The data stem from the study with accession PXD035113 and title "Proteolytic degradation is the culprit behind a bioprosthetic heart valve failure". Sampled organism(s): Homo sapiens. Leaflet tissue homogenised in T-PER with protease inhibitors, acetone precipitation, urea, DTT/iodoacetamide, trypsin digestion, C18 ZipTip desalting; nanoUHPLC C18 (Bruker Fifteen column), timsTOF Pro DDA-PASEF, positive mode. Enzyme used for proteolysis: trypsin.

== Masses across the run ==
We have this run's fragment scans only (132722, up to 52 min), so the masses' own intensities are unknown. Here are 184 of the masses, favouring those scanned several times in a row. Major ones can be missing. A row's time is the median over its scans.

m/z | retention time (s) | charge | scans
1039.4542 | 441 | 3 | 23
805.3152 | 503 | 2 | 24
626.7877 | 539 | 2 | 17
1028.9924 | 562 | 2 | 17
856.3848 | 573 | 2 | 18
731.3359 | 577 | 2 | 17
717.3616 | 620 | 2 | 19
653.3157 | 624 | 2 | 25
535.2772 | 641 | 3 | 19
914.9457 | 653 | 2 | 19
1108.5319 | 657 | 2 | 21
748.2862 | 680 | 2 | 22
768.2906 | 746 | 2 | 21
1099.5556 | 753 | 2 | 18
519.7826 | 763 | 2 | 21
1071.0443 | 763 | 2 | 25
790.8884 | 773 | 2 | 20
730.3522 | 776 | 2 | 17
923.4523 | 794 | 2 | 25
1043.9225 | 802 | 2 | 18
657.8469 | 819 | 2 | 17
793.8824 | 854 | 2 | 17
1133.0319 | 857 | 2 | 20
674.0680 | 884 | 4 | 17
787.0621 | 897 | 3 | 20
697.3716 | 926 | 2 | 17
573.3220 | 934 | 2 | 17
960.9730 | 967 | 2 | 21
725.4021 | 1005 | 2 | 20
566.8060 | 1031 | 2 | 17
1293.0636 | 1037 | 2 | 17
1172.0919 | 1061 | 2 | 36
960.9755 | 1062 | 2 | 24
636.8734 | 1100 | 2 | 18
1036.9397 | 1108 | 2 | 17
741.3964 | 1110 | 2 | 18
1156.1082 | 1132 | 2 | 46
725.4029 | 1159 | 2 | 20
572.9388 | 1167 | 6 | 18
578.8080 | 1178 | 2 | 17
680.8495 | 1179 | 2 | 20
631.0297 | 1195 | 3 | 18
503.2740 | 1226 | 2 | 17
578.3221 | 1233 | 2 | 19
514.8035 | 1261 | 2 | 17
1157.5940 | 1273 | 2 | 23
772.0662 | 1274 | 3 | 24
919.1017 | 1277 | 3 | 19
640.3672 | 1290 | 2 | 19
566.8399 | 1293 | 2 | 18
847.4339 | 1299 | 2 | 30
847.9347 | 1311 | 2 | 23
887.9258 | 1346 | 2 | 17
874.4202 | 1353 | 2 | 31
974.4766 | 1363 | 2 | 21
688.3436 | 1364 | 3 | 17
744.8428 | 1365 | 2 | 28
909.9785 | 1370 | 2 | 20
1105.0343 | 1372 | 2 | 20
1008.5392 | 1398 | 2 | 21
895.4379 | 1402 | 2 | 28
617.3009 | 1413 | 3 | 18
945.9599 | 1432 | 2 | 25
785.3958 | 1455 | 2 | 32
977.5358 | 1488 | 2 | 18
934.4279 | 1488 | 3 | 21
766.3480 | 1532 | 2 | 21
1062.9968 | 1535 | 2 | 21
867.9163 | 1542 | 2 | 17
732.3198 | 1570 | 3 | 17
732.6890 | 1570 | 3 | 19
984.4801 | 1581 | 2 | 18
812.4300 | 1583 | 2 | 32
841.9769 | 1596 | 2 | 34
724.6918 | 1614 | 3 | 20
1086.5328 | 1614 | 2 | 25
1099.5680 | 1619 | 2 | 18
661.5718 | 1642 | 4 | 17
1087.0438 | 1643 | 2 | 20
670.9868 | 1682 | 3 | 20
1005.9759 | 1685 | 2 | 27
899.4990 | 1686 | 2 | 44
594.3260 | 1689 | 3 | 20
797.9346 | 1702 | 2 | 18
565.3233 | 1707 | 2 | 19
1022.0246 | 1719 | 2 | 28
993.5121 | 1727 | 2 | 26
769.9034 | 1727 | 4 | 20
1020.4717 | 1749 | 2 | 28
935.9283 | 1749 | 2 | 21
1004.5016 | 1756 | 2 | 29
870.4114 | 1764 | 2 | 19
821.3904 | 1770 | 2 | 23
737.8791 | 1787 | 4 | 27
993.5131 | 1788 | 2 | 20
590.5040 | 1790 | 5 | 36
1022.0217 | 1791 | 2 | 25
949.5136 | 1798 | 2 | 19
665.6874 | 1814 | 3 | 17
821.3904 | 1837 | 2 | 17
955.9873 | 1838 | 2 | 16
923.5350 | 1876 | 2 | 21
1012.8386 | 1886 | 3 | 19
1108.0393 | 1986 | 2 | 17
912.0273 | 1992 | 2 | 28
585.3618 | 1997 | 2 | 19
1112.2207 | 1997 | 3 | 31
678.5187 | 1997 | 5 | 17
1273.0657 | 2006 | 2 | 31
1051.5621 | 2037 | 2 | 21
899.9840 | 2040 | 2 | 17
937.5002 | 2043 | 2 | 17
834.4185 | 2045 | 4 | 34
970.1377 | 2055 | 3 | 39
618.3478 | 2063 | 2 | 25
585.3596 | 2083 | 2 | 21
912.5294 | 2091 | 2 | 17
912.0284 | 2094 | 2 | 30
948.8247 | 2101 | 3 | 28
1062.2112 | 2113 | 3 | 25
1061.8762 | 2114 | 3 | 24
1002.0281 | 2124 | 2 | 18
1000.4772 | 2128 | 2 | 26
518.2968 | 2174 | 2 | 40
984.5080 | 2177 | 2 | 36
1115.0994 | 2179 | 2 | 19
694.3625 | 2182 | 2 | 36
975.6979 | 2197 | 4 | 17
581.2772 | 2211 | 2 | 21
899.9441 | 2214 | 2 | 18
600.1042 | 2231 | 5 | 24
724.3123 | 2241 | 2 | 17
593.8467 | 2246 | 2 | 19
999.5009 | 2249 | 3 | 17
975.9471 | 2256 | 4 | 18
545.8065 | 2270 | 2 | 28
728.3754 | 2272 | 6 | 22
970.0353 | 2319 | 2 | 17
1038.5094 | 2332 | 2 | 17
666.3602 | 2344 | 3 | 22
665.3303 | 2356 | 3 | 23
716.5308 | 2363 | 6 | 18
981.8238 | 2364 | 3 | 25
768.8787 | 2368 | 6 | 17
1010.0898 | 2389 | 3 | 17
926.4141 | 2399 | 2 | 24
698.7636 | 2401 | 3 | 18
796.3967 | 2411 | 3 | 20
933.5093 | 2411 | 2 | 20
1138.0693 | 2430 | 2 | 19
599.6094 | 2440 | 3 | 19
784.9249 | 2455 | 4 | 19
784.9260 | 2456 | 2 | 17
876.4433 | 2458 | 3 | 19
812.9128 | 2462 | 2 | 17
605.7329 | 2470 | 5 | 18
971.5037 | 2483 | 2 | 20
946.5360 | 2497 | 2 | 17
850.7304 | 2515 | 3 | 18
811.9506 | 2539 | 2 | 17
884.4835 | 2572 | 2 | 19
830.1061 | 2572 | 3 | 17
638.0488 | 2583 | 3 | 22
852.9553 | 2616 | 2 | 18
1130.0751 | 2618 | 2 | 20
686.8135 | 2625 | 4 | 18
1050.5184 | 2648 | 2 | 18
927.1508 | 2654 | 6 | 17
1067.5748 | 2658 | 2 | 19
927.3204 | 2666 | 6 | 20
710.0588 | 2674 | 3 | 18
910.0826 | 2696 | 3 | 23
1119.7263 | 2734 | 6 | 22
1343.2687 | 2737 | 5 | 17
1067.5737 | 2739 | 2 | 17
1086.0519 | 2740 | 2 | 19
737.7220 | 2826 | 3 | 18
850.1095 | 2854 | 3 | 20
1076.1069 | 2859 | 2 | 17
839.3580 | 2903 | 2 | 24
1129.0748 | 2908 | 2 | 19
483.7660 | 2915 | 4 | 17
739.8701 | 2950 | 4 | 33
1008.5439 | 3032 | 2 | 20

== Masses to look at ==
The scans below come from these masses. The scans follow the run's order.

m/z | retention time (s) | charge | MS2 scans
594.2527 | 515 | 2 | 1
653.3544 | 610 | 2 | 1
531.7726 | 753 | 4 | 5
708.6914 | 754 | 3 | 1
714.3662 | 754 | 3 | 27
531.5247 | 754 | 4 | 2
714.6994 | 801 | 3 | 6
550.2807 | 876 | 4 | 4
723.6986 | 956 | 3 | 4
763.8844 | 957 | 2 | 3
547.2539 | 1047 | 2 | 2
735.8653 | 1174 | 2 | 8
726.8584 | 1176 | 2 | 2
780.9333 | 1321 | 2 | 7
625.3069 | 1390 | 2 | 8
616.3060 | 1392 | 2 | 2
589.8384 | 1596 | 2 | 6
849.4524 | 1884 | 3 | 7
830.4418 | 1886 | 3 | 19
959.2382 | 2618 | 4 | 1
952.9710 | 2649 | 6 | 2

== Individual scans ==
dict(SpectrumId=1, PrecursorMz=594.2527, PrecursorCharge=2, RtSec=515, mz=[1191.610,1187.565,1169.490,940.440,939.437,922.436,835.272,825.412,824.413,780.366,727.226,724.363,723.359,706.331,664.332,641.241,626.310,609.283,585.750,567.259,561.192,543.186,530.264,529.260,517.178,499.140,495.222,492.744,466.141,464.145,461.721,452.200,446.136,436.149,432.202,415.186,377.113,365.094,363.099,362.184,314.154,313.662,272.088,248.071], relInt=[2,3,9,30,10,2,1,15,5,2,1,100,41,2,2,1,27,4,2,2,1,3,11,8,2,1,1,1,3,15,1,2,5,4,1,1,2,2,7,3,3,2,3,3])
Peak assignments: 724.363 is y6 isotope, 723.359 is y6, 940.440 is y8 isotope, 626.310 is y5, 464.145 is b4, 825.412 is y7 isotope, 530.264 is y4 isotope, 939.437 is y8, 529.260 is y4, 363.099 is b3, 446.136 is b4-H2O, 824.413 is y7, 436.149 is a4, 609.283 is y5-NH3, 362.184 is y6(2+), 543.186 is b5-H2O, 248.071 is b2, 706.331 is y6-NH3, 377.113 is int(C(+57.02)DT), 313.662 is y5(2+), 452.200 is int(PPPC(+57.02)), 561.192 is b5, 432.202 is y3
First choice: SC(+57.02)DTPPPC(+57.02)PR as its M+1 isotope, 0.90

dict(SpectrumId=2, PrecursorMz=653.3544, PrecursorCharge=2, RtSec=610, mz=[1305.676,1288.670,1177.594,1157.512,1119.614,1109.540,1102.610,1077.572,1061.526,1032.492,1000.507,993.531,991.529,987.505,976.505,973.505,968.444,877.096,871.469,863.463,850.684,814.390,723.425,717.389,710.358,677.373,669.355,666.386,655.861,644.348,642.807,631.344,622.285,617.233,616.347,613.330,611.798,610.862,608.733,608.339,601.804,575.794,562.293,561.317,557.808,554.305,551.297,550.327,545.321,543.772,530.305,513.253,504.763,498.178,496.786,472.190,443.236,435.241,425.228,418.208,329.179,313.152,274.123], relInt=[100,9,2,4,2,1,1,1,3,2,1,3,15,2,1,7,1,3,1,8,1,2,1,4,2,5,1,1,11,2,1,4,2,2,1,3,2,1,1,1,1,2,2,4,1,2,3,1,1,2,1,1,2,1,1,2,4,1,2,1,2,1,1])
Peak assignments: 991.529 is y8, 863.463 is y7, 973.505 is y8-H2O, 677.373 is y5, 443.236 is b3, 551.297 is y9-H2O(2+), 1119.614 is y9, 644.348 is p-H2O(2+), 425.228 is b3-H2O, 513.253 is b4-NH3, 1102.610 is y9-NH3, 871.469 is b7, 435.241 is y3, 418.208 is y3-NH3
First choice: WKQSVELC(+57.02)KK, 0.99

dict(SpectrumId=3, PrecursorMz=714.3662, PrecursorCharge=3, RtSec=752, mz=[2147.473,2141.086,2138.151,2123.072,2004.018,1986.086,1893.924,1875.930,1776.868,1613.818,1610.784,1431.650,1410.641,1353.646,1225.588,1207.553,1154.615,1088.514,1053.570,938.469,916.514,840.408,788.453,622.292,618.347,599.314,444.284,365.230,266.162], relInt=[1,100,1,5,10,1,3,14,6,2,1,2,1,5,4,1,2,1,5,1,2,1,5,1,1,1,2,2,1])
Peak assignments: 2141.086 is p, 1875.930 is y17, 2004.018 is y18, 1776.868 is y16, 1053.570 is y10, 1353.646 is b11, 788.453 is y8, 1225.588 is b10, 1893.924 is b17, 916.514 is y9, 1154.615 is y11, 1613.818 is y15, 365.230 is b3, 444.284 is y4, 266.162 is b2, 1610.784 is b14, 1088.514 is b9, 618.347 is y6, 840.408 is b15-H2O(2+), 1207.553 is b10-H2O, 938.469 is y17(2+), 1410.641 is b12
First choice: HKVYAC(+57.02)EVTHQGLSSPVTK, 0.99

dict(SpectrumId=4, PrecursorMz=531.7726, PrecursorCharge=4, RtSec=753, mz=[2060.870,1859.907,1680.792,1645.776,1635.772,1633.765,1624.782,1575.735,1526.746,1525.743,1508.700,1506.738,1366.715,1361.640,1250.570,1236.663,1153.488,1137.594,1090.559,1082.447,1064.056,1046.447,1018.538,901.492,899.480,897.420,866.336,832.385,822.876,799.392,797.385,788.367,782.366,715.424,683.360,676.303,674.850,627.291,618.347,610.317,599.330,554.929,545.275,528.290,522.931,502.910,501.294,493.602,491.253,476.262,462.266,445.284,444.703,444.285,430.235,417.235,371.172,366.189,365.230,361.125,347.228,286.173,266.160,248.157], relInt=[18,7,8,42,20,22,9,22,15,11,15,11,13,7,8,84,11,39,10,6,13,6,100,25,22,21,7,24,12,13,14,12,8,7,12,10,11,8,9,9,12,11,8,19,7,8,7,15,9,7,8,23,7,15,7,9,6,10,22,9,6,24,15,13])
Peak assignments: 1018.538 is y10-H2O, 1236.663 is y12, 1137.594 is y11, 832.385 is b15-NH3(2+), 1575.735 is b14-H2O, 365.230 is b3, 899.480 is y9, 528.290 is b4, 444.285 is y4, 1508.700 is y14-NH3, 1526.746 is y14 isotope, 266.160 is b2, 797.385 is b14(2+), 248.157 is y2, 683.360 is y13(2+), 599.330 is b5, 788.367 is b14-H2O(2+), 1506.738 is b13, 1525.743 is y14, 674.850 is y13-NH3(2+), 618.347 is y6, 610.317 is y12-NH3(2+), 1680.792 is b15, 502.910 is b13(3+), 1859.907 is b17-NH3, 444.703 is b7(2+), 347.228 is y3, 371.172 is b6-H2O(2+)
First choice: HKVYAC(+57.02)EVTHQ(-17.03)GLSSPVTK, 0.35; or another sequence or form, 0.65

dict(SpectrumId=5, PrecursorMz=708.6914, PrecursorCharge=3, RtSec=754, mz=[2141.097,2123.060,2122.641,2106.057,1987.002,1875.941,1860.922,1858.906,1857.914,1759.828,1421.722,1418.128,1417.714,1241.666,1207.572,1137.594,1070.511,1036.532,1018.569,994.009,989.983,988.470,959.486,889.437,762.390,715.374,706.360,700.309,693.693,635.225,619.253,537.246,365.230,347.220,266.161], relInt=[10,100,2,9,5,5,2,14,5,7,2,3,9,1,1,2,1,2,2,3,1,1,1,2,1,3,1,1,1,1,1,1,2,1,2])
Peak assignments: 1858.906 is y17, 1759.828 is y16, 1987.002 is y18, 994.009 is y18(2+), 1137.594 is y11, 1036.532 is y10, 365.230 is b3, 266.161 is b2, 889.437 is b16(2+), 347.220 is b3-H2O, 1207.572 is b10-H2O, 1070.511 is b9-H2O
First choice: HKVYAC(+57.02)EVTHQ(-17.03)GLSSPVTK, 0.30; or another sequence or form, 0.70

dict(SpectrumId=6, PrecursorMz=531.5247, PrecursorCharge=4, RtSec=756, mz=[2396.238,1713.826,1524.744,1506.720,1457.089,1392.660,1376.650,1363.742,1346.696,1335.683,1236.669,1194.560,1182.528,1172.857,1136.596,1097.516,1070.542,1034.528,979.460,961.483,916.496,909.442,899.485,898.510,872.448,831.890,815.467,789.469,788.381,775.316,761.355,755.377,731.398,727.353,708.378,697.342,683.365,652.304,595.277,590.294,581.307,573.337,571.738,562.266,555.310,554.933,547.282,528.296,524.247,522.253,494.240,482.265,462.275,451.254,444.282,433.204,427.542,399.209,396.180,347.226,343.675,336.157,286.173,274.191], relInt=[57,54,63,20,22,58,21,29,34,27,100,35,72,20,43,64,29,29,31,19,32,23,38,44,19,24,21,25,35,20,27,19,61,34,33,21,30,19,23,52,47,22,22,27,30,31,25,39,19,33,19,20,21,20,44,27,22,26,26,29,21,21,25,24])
Peak assignments: 1524.744 is y14, 1392.660 is b12, 898.510 is y9-H2O, 444.282 is y4, 1136.596 is y11, 528.296 is b4, 899.485 is y9-NH3, 788.381 is b14-NH3(2+), 1346.696 is y13-H2O, 916.496 is y9, 347.226 is y3, 831.890 is b15-NH3(2+), 595.277 is b10-H2O(2+), 1506.720 is y14-H2O, 494.240 is b8(2+)
First choice: HKVYAC(+57.02)EVT(-18.01)HQGLSSPVTK, 0.35; or another sequence or form, 0.65

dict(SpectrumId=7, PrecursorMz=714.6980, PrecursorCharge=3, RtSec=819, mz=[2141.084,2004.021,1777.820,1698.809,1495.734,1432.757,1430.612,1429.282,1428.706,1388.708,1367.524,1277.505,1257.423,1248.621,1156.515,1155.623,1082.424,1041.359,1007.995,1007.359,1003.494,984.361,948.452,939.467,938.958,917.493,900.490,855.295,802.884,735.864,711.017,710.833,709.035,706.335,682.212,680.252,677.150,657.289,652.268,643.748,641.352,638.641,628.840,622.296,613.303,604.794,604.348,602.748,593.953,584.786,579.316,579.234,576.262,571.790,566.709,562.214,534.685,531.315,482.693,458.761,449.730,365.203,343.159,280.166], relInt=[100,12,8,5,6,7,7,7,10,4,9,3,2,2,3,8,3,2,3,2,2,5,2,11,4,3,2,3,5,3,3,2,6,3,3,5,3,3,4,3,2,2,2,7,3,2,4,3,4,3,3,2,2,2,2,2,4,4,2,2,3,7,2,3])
Peak assignments: 939.467 is b17-NH3(2+), 1155.623 is y11, 1777.820 is y16, 709.035 is p-NH3(3+), 1698.809 is b15, 938.958 is y17(2+), 531.315 is y5, 613.303 is b10(2+), 917.493 is y9, 706.335 is b12(2+), 604.794 is b10-NH3(2+), 900.490 is y9-NH3
First choice: HKVYAC(+57.02)EVTHQ(+0.98)GLSSPVTK, 0.35; or another sequence or form, 0.65

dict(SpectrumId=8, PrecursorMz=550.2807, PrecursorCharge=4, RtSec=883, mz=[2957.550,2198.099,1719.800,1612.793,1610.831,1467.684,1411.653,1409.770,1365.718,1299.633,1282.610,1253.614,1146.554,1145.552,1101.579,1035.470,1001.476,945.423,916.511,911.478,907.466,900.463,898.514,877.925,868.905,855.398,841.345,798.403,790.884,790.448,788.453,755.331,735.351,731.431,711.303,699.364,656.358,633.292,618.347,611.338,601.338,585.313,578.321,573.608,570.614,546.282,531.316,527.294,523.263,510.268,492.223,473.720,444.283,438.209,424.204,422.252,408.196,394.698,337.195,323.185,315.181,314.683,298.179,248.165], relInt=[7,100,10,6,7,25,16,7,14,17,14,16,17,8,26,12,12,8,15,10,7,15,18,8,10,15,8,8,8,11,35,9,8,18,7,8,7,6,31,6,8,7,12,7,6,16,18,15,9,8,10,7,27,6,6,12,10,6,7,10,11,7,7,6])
Peak assignments: 2198.099 is p, 788.453 is y8, 618.347 is y6, 444.283 is y4, 1467.684 is b12, 531.316 is y5, 731.431 is y7, 898.514 is y9-H2O, 527.294 is y10(2+), 916.511 is y9, 1365.718 is y13-NH3, 1282.610 is b10, 422.252 is b3, 323.185 is b2, 868.905 is b15-H2O(2+), 945.423 is b7, 877.925 is b15(2+), 790.884 is b13(2+), 1145.552 is b9, 798.403 is y15-H2O(2+), 656.358 is b5, 298.179 is int(PVT), 585.313 is b4, 248.165 is y2, 633.292 is b10-NH3(2+)
First choice: (+57.02)-HKVYAC(+57.02)EVTHQGLSSPVTK, 0.45; or H(+57.02)KVYAC(+57.02)EVTHQGLSSPVTK, 0.15; or HK(+57.02)VYAC(+57.02)EVTHQGLSSPVTK, 0.15; or another sequence or form, 0.25
Too few site-determining ions to place the modification firmly.

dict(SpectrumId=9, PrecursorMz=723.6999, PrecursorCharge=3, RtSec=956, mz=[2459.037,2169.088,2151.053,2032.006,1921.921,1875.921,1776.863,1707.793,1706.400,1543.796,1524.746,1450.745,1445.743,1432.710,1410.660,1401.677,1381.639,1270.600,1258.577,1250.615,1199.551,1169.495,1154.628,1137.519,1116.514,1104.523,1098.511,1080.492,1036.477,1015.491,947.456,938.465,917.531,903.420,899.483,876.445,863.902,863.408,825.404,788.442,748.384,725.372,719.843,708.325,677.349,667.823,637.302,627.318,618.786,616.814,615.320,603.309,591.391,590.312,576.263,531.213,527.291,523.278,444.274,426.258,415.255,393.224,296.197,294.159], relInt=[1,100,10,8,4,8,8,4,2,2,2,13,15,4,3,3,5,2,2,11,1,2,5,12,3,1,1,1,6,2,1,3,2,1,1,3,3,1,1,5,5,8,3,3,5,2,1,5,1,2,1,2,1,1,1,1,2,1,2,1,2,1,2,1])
Compared with scan 3, the neutral mass is about 28.00 Da heavier. Recurring here: scan 3's y4, y8, y11, y16, y17 and y17(2+). Moved by the same mass: that scan's b2 to 294.159, b3 to 393.224, b9 to 1116.514, b11 to 1381.639, b17 to 1921.921.
Peak assignments: 2169.088 is p, 2032.006 is y18, 1875.921 is y17, 1776.863 is y16, 1381.639 is b11, 627.318 is b5, 788.442 is y8, 1154.628 is y11, 1921.921 is b17, 1707.793 is b15-H2O, 719.843 is b12(2+), 938.465 is y17(2+), 1116.514 is b9, 527.291 is y10(2+), 444.274 is y4, 1524.746 is y14-H2O, 618.786 is b10-NH3(2+), 899.483 is y9-NH3, 393.224 is b3, 294.159 is b2, 863.408 is b15(2+), 1098.511 is b9-H2O, 903.420 is b16-NH3(2+)
First choice: HK(+27.99)VYAC(+57.02)EVTHQGLSSPVTK, 0.85; or another sequence or form, 0.15

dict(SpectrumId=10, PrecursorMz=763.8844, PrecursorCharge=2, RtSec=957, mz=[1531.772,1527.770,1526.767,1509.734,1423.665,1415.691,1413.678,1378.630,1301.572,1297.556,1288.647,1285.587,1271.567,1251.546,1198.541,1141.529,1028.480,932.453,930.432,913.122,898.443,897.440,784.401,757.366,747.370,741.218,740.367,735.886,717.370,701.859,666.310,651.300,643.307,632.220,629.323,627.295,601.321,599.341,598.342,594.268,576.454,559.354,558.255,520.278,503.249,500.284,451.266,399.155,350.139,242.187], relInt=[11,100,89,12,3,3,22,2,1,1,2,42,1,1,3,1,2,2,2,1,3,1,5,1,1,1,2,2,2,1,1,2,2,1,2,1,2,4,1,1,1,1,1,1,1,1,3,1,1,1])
Peak assignments: 1527.770 is p isotope, 1526.767 is p, 1285.587 is y11, 1413.678 is y12, 784.401 is y6, 1198.541 is y10, 898.443 is y7, 451.266 is y3, 629.323 is b6, 242.187 is b2, 500.284 is b5, 598.342 is y4, 1141.529 is y9
First choice: IKSGNENGEFYLR, 0.99

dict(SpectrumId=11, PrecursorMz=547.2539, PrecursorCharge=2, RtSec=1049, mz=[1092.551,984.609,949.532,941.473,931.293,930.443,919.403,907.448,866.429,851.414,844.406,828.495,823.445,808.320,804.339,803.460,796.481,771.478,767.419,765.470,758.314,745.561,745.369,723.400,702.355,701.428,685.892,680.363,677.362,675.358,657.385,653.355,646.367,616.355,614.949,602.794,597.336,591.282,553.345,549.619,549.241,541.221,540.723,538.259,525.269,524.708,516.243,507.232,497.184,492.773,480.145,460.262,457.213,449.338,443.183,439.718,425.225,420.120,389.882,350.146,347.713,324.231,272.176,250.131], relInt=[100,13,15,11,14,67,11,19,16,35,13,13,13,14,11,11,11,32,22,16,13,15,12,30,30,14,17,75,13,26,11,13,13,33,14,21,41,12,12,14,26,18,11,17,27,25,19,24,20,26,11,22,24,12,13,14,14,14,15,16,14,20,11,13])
Peak assignments: 680.363 is y5-CH4SO, 930.443 is y6, 597.336 is y4, 457.213 is y6-NH3(2+), 460.262 is y3, 497.184 is b3, 538.259 is p-H2O(2+), 350.146 is b2, 919.403 is b6
First choice: YWM(+15.99)HWVR, 0.90; or YW(+15.99)MHWVR, 0.05
Too few site-determining ions to place the modification firmly.

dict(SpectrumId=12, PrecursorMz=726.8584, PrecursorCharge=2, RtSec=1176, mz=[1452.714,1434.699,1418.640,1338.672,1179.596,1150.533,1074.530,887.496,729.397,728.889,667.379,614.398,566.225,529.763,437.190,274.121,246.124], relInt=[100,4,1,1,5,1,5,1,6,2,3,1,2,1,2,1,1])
Peak assignments: no assignments
First choice: unidentified

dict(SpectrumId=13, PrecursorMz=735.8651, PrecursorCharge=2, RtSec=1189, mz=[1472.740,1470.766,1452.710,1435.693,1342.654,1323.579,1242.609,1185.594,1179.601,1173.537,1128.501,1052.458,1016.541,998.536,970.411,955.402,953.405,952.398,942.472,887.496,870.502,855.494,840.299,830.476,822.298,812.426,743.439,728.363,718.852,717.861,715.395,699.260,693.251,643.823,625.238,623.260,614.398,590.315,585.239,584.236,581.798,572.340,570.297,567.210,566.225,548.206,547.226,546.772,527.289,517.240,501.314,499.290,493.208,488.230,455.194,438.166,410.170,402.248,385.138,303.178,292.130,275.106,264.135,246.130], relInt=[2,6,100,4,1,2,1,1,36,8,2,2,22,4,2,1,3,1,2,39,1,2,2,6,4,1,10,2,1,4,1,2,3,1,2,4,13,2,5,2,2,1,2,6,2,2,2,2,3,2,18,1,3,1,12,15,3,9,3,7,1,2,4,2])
Peak assignments: 887.496 is y9, 1179.601 is y11, 1016.541 is y10, 501.314 is y5, 438.166 is b3-NH3, 614.398 is y6, 455.194 is b3, 743.439 is y7, 402.248 is y4, 303.178 is y3, 567.210 is b4-NH3, 830.476 is y8, 998.536 is y10-H2O, 264.135 is a2, 275.106 is b2-NH3, 1052.458 is b9-NH3, 581.798 is y11-NH3(2+), 584.236 is b4, 970.411 is b8, 840.299 is b7-NH3, 566.225 is b4-H2O, 1342.654 is y12, 292.130 is b2, 952.398 is b8-H2O
First choice: QYYEGSEIVVAGR, 0.99

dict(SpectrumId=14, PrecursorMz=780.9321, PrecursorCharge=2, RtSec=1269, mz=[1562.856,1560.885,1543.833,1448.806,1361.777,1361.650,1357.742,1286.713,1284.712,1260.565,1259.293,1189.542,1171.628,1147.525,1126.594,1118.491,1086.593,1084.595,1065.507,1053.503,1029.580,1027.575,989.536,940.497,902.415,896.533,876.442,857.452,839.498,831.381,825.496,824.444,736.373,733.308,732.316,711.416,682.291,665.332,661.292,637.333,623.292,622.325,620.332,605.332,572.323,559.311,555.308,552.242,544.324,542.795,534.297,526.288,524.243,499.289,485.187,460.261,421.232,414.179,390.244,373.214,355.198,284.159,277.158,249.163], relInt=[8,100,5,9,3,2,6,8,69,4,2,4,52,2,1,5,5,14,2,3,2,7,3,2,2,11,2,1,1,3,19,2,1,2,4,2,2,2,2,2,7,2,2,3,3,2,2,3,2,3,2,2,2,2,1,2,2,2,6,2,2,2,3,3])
Peak assignments: no assignments
First choice: no peptide assigned

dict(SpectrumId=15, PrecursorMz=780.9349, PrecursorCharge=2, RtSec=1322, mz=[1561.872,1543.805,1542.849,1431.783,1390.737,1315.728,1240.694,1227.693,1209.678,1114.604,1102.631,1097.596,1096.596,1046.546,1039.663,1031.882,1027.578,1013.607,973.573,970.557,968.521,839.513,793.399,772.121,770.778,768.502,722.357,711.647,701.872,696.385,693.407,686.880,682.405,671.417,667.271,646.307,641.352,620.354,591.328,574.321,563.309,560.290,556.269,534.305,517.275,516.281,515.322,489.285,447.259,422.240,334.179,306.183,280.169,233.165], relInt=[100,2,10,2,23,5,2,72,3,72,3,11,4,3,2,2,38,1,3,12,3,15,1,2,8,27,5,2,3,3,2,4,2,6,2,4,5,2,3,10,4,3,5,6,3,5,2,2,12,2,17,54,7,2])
Peak assignments: 1114.604 is y11, 1227.693 is y12, 306.183 is a2, 1027.578 is y10, 1390.737 is y13, 334.179 is b2, 839.513 is y8, 447.259 is b3, 970.557 is y9, 1097.596 is y11-NH3, 671.417 is y6, 516.281 is b4-H2O, 722.357 is b6, 1096.596 is y11-H2O, 686.880 is y13-H2O(2+), 1209.678 is y12-H2O, 1046.546 is b9, 515.322 is y5, 793.399 is b7
First choice: (+57.02)-IYISGMAPRPSLAK, 0.85; or another sequence or form, 0.15

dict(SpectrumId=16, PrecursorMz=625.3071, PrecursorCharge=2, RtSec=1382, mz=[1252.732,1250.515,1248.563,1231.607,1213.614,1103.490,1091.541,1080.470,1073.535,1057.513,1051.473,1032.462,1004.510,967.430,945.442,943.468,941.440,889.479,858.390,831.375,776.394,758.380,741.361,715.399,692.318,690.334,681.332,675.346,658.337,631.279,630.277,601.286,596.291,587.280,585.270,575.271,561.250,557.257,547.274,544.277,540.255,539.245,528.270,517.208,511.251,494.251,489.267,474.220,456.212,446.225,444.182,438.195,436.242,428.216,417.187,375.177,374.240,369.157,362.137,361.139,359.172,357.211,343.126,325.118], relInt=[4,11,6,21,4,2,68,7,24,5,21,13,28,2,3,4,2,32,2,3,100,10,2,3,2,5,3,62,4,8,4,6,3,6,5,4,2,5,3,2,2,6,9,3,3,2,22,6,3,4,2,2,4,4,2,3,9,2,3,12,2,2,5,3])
Peak assignments: 776.394 is y6, 1091.541 is y9, 675.346 is y5, 889.479 is y7, 1004.510 is y8, 1073.535 is y9-H2O, 489.267 is y4, 361.139 is b4, 758.380 is y6-H2O, 374.240 is y3, 474.220 is b5, 557.257 is b6-H2O, 343.126 is b4-H2O, 575.271 is b6, 446.225 is a5, 436.242 is y7-H2O(2+), 517.208 is int(TWDN), 547.274 is a6, 456.212 is b5-H2O, 357.211 is y3-NH3
First choice: SASDLTWDNLK, 0.99

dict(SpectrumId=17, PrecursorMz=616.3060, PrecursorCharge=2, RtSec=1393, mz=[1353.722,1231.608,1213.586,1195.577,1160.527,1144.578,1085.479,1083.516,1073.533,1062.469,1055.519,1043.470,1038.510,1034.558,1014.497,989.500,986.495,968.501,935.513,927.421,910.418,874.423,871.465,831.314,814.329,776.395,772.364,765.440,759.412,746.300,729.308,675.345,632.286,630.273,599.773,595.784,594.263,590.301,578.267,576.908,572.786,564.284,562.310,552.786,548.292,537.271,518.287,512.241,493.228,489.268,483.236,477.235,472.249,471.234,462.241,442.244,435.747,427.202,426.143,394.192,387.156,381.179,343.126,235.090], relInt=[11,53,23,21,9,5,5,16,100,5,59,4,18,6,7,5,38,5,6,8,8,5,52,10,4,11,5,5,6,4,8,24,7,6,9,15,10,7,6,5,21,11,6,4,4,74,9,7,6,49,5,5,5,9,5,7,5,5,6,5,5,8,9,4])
Relative to scan 16, the neutral mass is about 18.00 Da lighter. Shared peaks include scan 16's y4 and y5. Moved by the same mass: scan 16's y7 to 871.465, y8 to 986.495, y9 to 1073.533.
Peak assignments: 1073.533 is y9, 537.271 is y9(2+), 1055.519 is y9-H2O, 871.465 is y7, 489.268 is y4, 986.495 is y8, 675.345 is y5, 572.786 is y10(2+), 343.126 is b4-H2O, 1085.479 is b10, 1144.578 is y10, 472.249 is y4-NH3, 968.501 is y8-H2O
First choice: SASDLT(-18.01)WDNLK, 0.65; or SASD(-18.01)LTWDNLK, 0.05; or another sequence or form, 0.30
Too few site-determining ions to place the modification firmly.

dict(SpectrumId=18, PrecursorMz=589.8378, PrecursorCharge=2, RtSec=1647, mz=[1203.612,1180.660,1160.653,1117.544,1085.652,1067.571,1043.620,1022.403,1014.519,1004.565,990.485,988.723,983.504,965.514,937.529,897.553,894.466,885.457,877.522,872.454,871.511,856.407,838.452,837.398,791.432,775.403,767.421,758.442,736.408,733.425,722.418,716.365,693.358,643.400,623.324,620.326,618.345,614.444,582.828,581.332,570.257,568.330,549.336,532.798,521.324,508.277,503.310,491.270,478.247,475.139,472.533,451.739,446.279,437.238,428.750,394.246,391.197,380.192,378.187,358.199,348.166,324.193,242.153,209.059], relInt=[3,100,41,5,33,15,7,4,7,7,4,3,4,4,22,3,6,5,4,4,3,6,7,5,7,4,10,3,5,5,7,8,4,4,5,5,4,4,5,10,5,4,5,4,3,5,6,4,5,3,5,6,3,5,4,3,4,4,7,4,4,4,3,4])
Peak assignments: 937.529 is y8, 581.332 is p-NH3(2+), 767.421 is y6, 716.365 is b7-NH3, 838.452 is y7, 508.277 is b9-NH3(2+), 324.193 is b3-NH3, 618.345 is b6-H2O, 358.199 is b7-H2O(2+), 446.279 is y3, 394.246 is b4-H2O, 242.153 is b2
First choice: QLVAHSPWLK, 0.55; or another sequence or form, 0.45

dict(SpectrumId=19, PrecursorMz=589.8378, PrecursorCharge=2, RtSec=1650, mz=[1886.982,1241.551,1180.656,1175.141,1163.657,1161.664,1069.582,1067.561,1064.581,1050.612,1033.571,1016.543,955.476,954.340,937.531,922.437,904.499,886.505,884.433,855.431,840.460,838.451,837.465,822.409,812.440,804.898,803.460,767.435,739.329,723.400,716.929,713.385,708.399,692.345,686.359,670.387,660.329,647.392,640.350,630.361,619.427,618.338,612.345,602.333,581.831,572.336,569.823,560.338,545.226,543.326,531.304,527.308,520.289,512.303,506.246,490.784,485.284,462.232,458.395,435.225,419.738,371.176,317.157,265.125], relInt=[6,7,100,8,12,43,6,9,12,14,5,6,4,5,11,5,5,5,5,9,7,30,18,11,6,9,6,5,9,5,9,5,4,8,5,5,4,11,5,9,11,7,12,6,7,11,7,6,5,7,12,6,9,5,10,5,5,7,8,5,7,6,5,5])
Peak assignments: 838.451 is y7, 1050.612 is y9, 612.345 is y5-H2O, 531.304 is b5-H2O, 937.531 is y8, 630.361 is y5, 419.738 is y7(2+), 543.326 is y4, 618.338 is b6-H2O, 1033.571 is y9-NH3, 767.435 is y6
First choice: QLVAHSPWLK, 0.99

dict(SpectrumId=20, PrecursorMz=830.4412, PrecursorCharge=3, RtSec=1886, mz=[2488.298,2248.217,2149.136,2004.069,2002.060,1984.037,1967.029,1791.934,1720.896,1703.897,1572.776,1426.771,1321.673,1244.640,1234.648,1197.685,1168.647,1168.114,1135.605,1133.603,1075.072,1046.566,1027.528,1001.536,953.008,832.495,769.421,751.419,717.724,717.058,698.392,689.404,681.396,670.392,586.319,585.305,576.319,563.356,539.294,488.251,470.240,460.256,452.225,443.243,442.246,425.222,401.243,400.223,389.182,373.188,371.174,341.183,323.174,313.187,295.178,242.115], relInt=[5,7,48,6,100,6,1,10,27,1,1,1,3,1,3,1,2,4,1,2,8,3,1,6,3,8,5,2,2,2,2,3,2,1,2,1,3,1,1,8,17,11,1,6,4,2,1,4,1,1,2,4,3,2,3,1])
Peak assignments: 2002.060 is y21, 2149.136 is y22, 1720.896 is y18, 470.240 is b5-H2O, 460.256 is a5, 1791.934 is y19, 1075.072 is y22(2+), 488.251 is b5, 2248.217 is y23, 1984.037 is y21-H2O, 1001.536 is y21(2+), 769.421 is b8, 1168.114 is y24(2+), 341.183 is b4, 400.223 is int(PSSK), 1234.648 is y13, 323.174 is b4-H2O, 576.319 is y5, 953.008 is y20(2+), 1046.566 is y11, 689.404 is y6, 1321.673 is y14, 1133.603 is y12, 751.419 is b8-H2O, 313.187 is a4, 698.392 is b7, 1168.647 is b12, 670.392 is a7, 585.305 is b6, 242.115 is b3
First choice: GPSVFPLAPSSKSTSGGTAALGC(+57.02)LVK, 0.99

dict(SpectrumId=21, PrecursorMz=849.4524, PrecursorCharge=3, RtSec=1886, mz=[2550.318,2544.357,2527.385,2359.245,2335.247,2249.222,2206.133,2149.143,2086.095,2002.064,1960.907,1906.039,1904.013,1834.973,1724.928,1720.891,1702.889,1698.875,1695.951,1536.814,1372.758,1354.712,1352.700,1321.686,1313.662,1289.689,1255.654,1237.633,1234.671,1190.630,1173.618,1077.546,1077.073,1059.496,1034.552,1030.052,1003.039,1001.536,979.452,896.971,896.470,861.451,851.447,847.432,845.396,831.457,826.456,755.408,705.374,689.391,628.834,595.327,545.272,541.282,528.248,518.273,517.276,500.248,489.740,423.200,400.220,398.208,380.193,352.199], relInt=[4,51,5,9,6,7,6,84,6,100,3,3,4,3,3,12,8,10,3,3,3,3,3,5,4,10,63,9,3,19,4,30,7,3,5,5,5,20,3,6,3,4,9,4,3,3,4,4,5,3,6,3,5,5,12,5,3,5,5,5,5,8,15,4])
Peak assignments: 2002.064 is y21, 2149.143 is y22, 1001.536 is y21(2+), 380.193 is b4-H2O, 1720.891 is y18, 398.208 is b4, 1702.889 is y18-H2O, 896.971 is y19(2+) isotope, 2335.247 is y24, 1321.686 is y14, 545.272 is b5, 400.220 is int(PSSK), 755.408 is b7, 826.456 is b8, 896.470 is y19(2+), 689.391 is y6, 517.276 is a5, 1536.814 is y16
First choice: (+57.02)-GPSVFPLAPSSKSTSGGTAALGC(+57.02)LVK, 0.35; or another sequence or form, 0.65

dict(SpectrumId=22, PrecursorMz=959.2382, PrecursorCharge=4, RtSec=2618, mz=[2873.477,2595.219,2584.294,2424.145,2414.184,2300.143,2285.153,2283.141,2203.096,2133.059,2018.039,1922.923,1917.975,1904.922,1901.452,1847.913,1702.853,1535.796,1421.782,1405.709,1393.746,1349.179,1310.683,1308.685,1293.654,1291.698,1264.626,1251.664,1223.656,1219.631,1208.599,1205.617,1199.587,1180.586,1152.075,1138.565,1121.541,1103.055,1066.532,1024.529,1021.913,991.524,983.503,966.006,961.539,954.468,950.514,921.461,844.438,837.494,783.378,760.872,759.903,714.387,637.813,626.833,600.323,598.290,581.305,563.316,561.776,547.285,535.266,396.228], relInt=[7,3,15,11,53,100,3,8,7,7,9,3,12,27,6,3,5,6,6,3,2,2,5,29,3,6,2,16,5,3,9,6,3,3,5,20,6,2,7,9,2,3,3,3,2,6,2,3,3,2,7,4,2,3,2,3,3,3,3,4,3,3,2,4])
Peak assignments: no assignments
First choice: unidentified

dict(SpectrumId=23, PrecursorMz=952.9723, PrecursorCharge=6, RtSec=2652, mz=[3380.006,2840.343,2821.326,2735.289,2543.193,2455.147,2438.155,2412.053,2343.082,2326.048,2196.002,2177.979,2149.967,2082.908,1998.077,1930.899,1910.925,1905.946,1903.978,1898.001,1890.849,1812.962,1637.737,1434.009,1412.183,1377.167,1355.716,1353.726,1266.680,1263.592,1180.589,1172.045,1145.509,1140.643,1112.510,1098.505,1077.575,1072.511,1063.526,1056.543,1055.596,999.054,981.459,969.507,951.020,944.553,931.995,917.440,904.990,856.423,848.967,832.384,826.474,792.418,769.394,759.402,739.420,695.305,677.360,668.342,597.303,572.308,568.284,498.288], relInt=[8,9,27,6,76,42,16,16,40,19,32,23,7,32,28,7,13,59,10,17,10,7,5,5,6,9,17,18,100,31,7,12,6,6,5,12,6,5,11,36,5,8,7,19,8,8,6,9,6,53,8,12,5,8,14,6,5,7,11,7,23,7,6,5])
Peak assignments: no assignments
First choice: unidentified
Several fragments fit a peptide of similar m/z: FATTFYQHLADSKNDNDNIFLSPLSISTAFAMTK, 4+, precursor 952.96. Ions: 597.303 is y5, 668.342 is y6, 769.394 is y7, 856.423 is y8, 969.507 is y9, 1056.543 is y10, 1266.680 is y12, 2082.908 is b18, 2196.002 is b19, 2343.082 is b20, 2543.193 is b22, 2840.343 is b25

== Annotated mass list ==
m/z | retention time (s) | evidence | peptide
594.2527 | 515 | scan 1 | SC(+57.02)DTPPPC(+57.02)PR as its M+1 isotope
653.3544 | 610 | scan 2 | WKQSVELC(+57.02)KK
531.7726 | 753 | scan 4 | HKVYAC(+57.02)EVTHQ(-17.03)GLSSPVTK (only a guess)
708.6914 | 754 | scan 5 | HKVYAC(+57.02)EVTHQ(-17.03)GLSSPVTK (only a guess)
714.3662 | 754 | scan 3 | HKVYAC(+57.02)EVTHQGLSSPVTK
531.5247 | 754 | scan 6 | HKVYAC(+57.02)EVT(-18.01)HQGLSSPVTK (only a guess)
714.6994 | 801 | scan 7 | HKVYAC(+57.02)EVTHQ(+0.98)GLSSPVTK (only a guess)
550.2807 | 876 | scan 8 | (+57.02)-HKVYAC(+57.02)EVTHQGLSSPVTK (only a guess)
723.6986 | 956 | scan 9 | HK(+27.99)VYAC(+57.02)EVTHQGLSSPVTK
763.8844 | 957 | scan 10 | IKSGNENGEFYLR
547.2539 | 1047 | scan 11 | YWM(+15.99)HWVR (site uncertain)
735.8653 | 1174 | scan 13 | QYYEGSEIVVAGR
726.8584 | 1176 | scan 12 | unlabelled
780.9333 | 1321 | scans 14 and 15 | (+57.02)-IYISGMAPRPSLAK
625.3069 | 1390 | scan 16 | SASDLTWDNLK
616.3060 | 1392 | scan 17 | SASDLT(-18.01)WDNLK (uncertain)
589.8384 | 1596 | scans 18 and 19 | QLVAHSPWLK
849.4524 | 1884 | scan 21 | (+57.02)-GPSVFPLAPSSKSTSGGTAALGC(+57.02)LVK (only a guess)
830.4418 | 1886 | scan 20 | GPSVFPLAPSSKSTSGGTAALGC(+57.02)LVK
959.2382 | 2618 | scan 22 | unlabelled
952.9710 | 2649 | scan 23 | unlabelled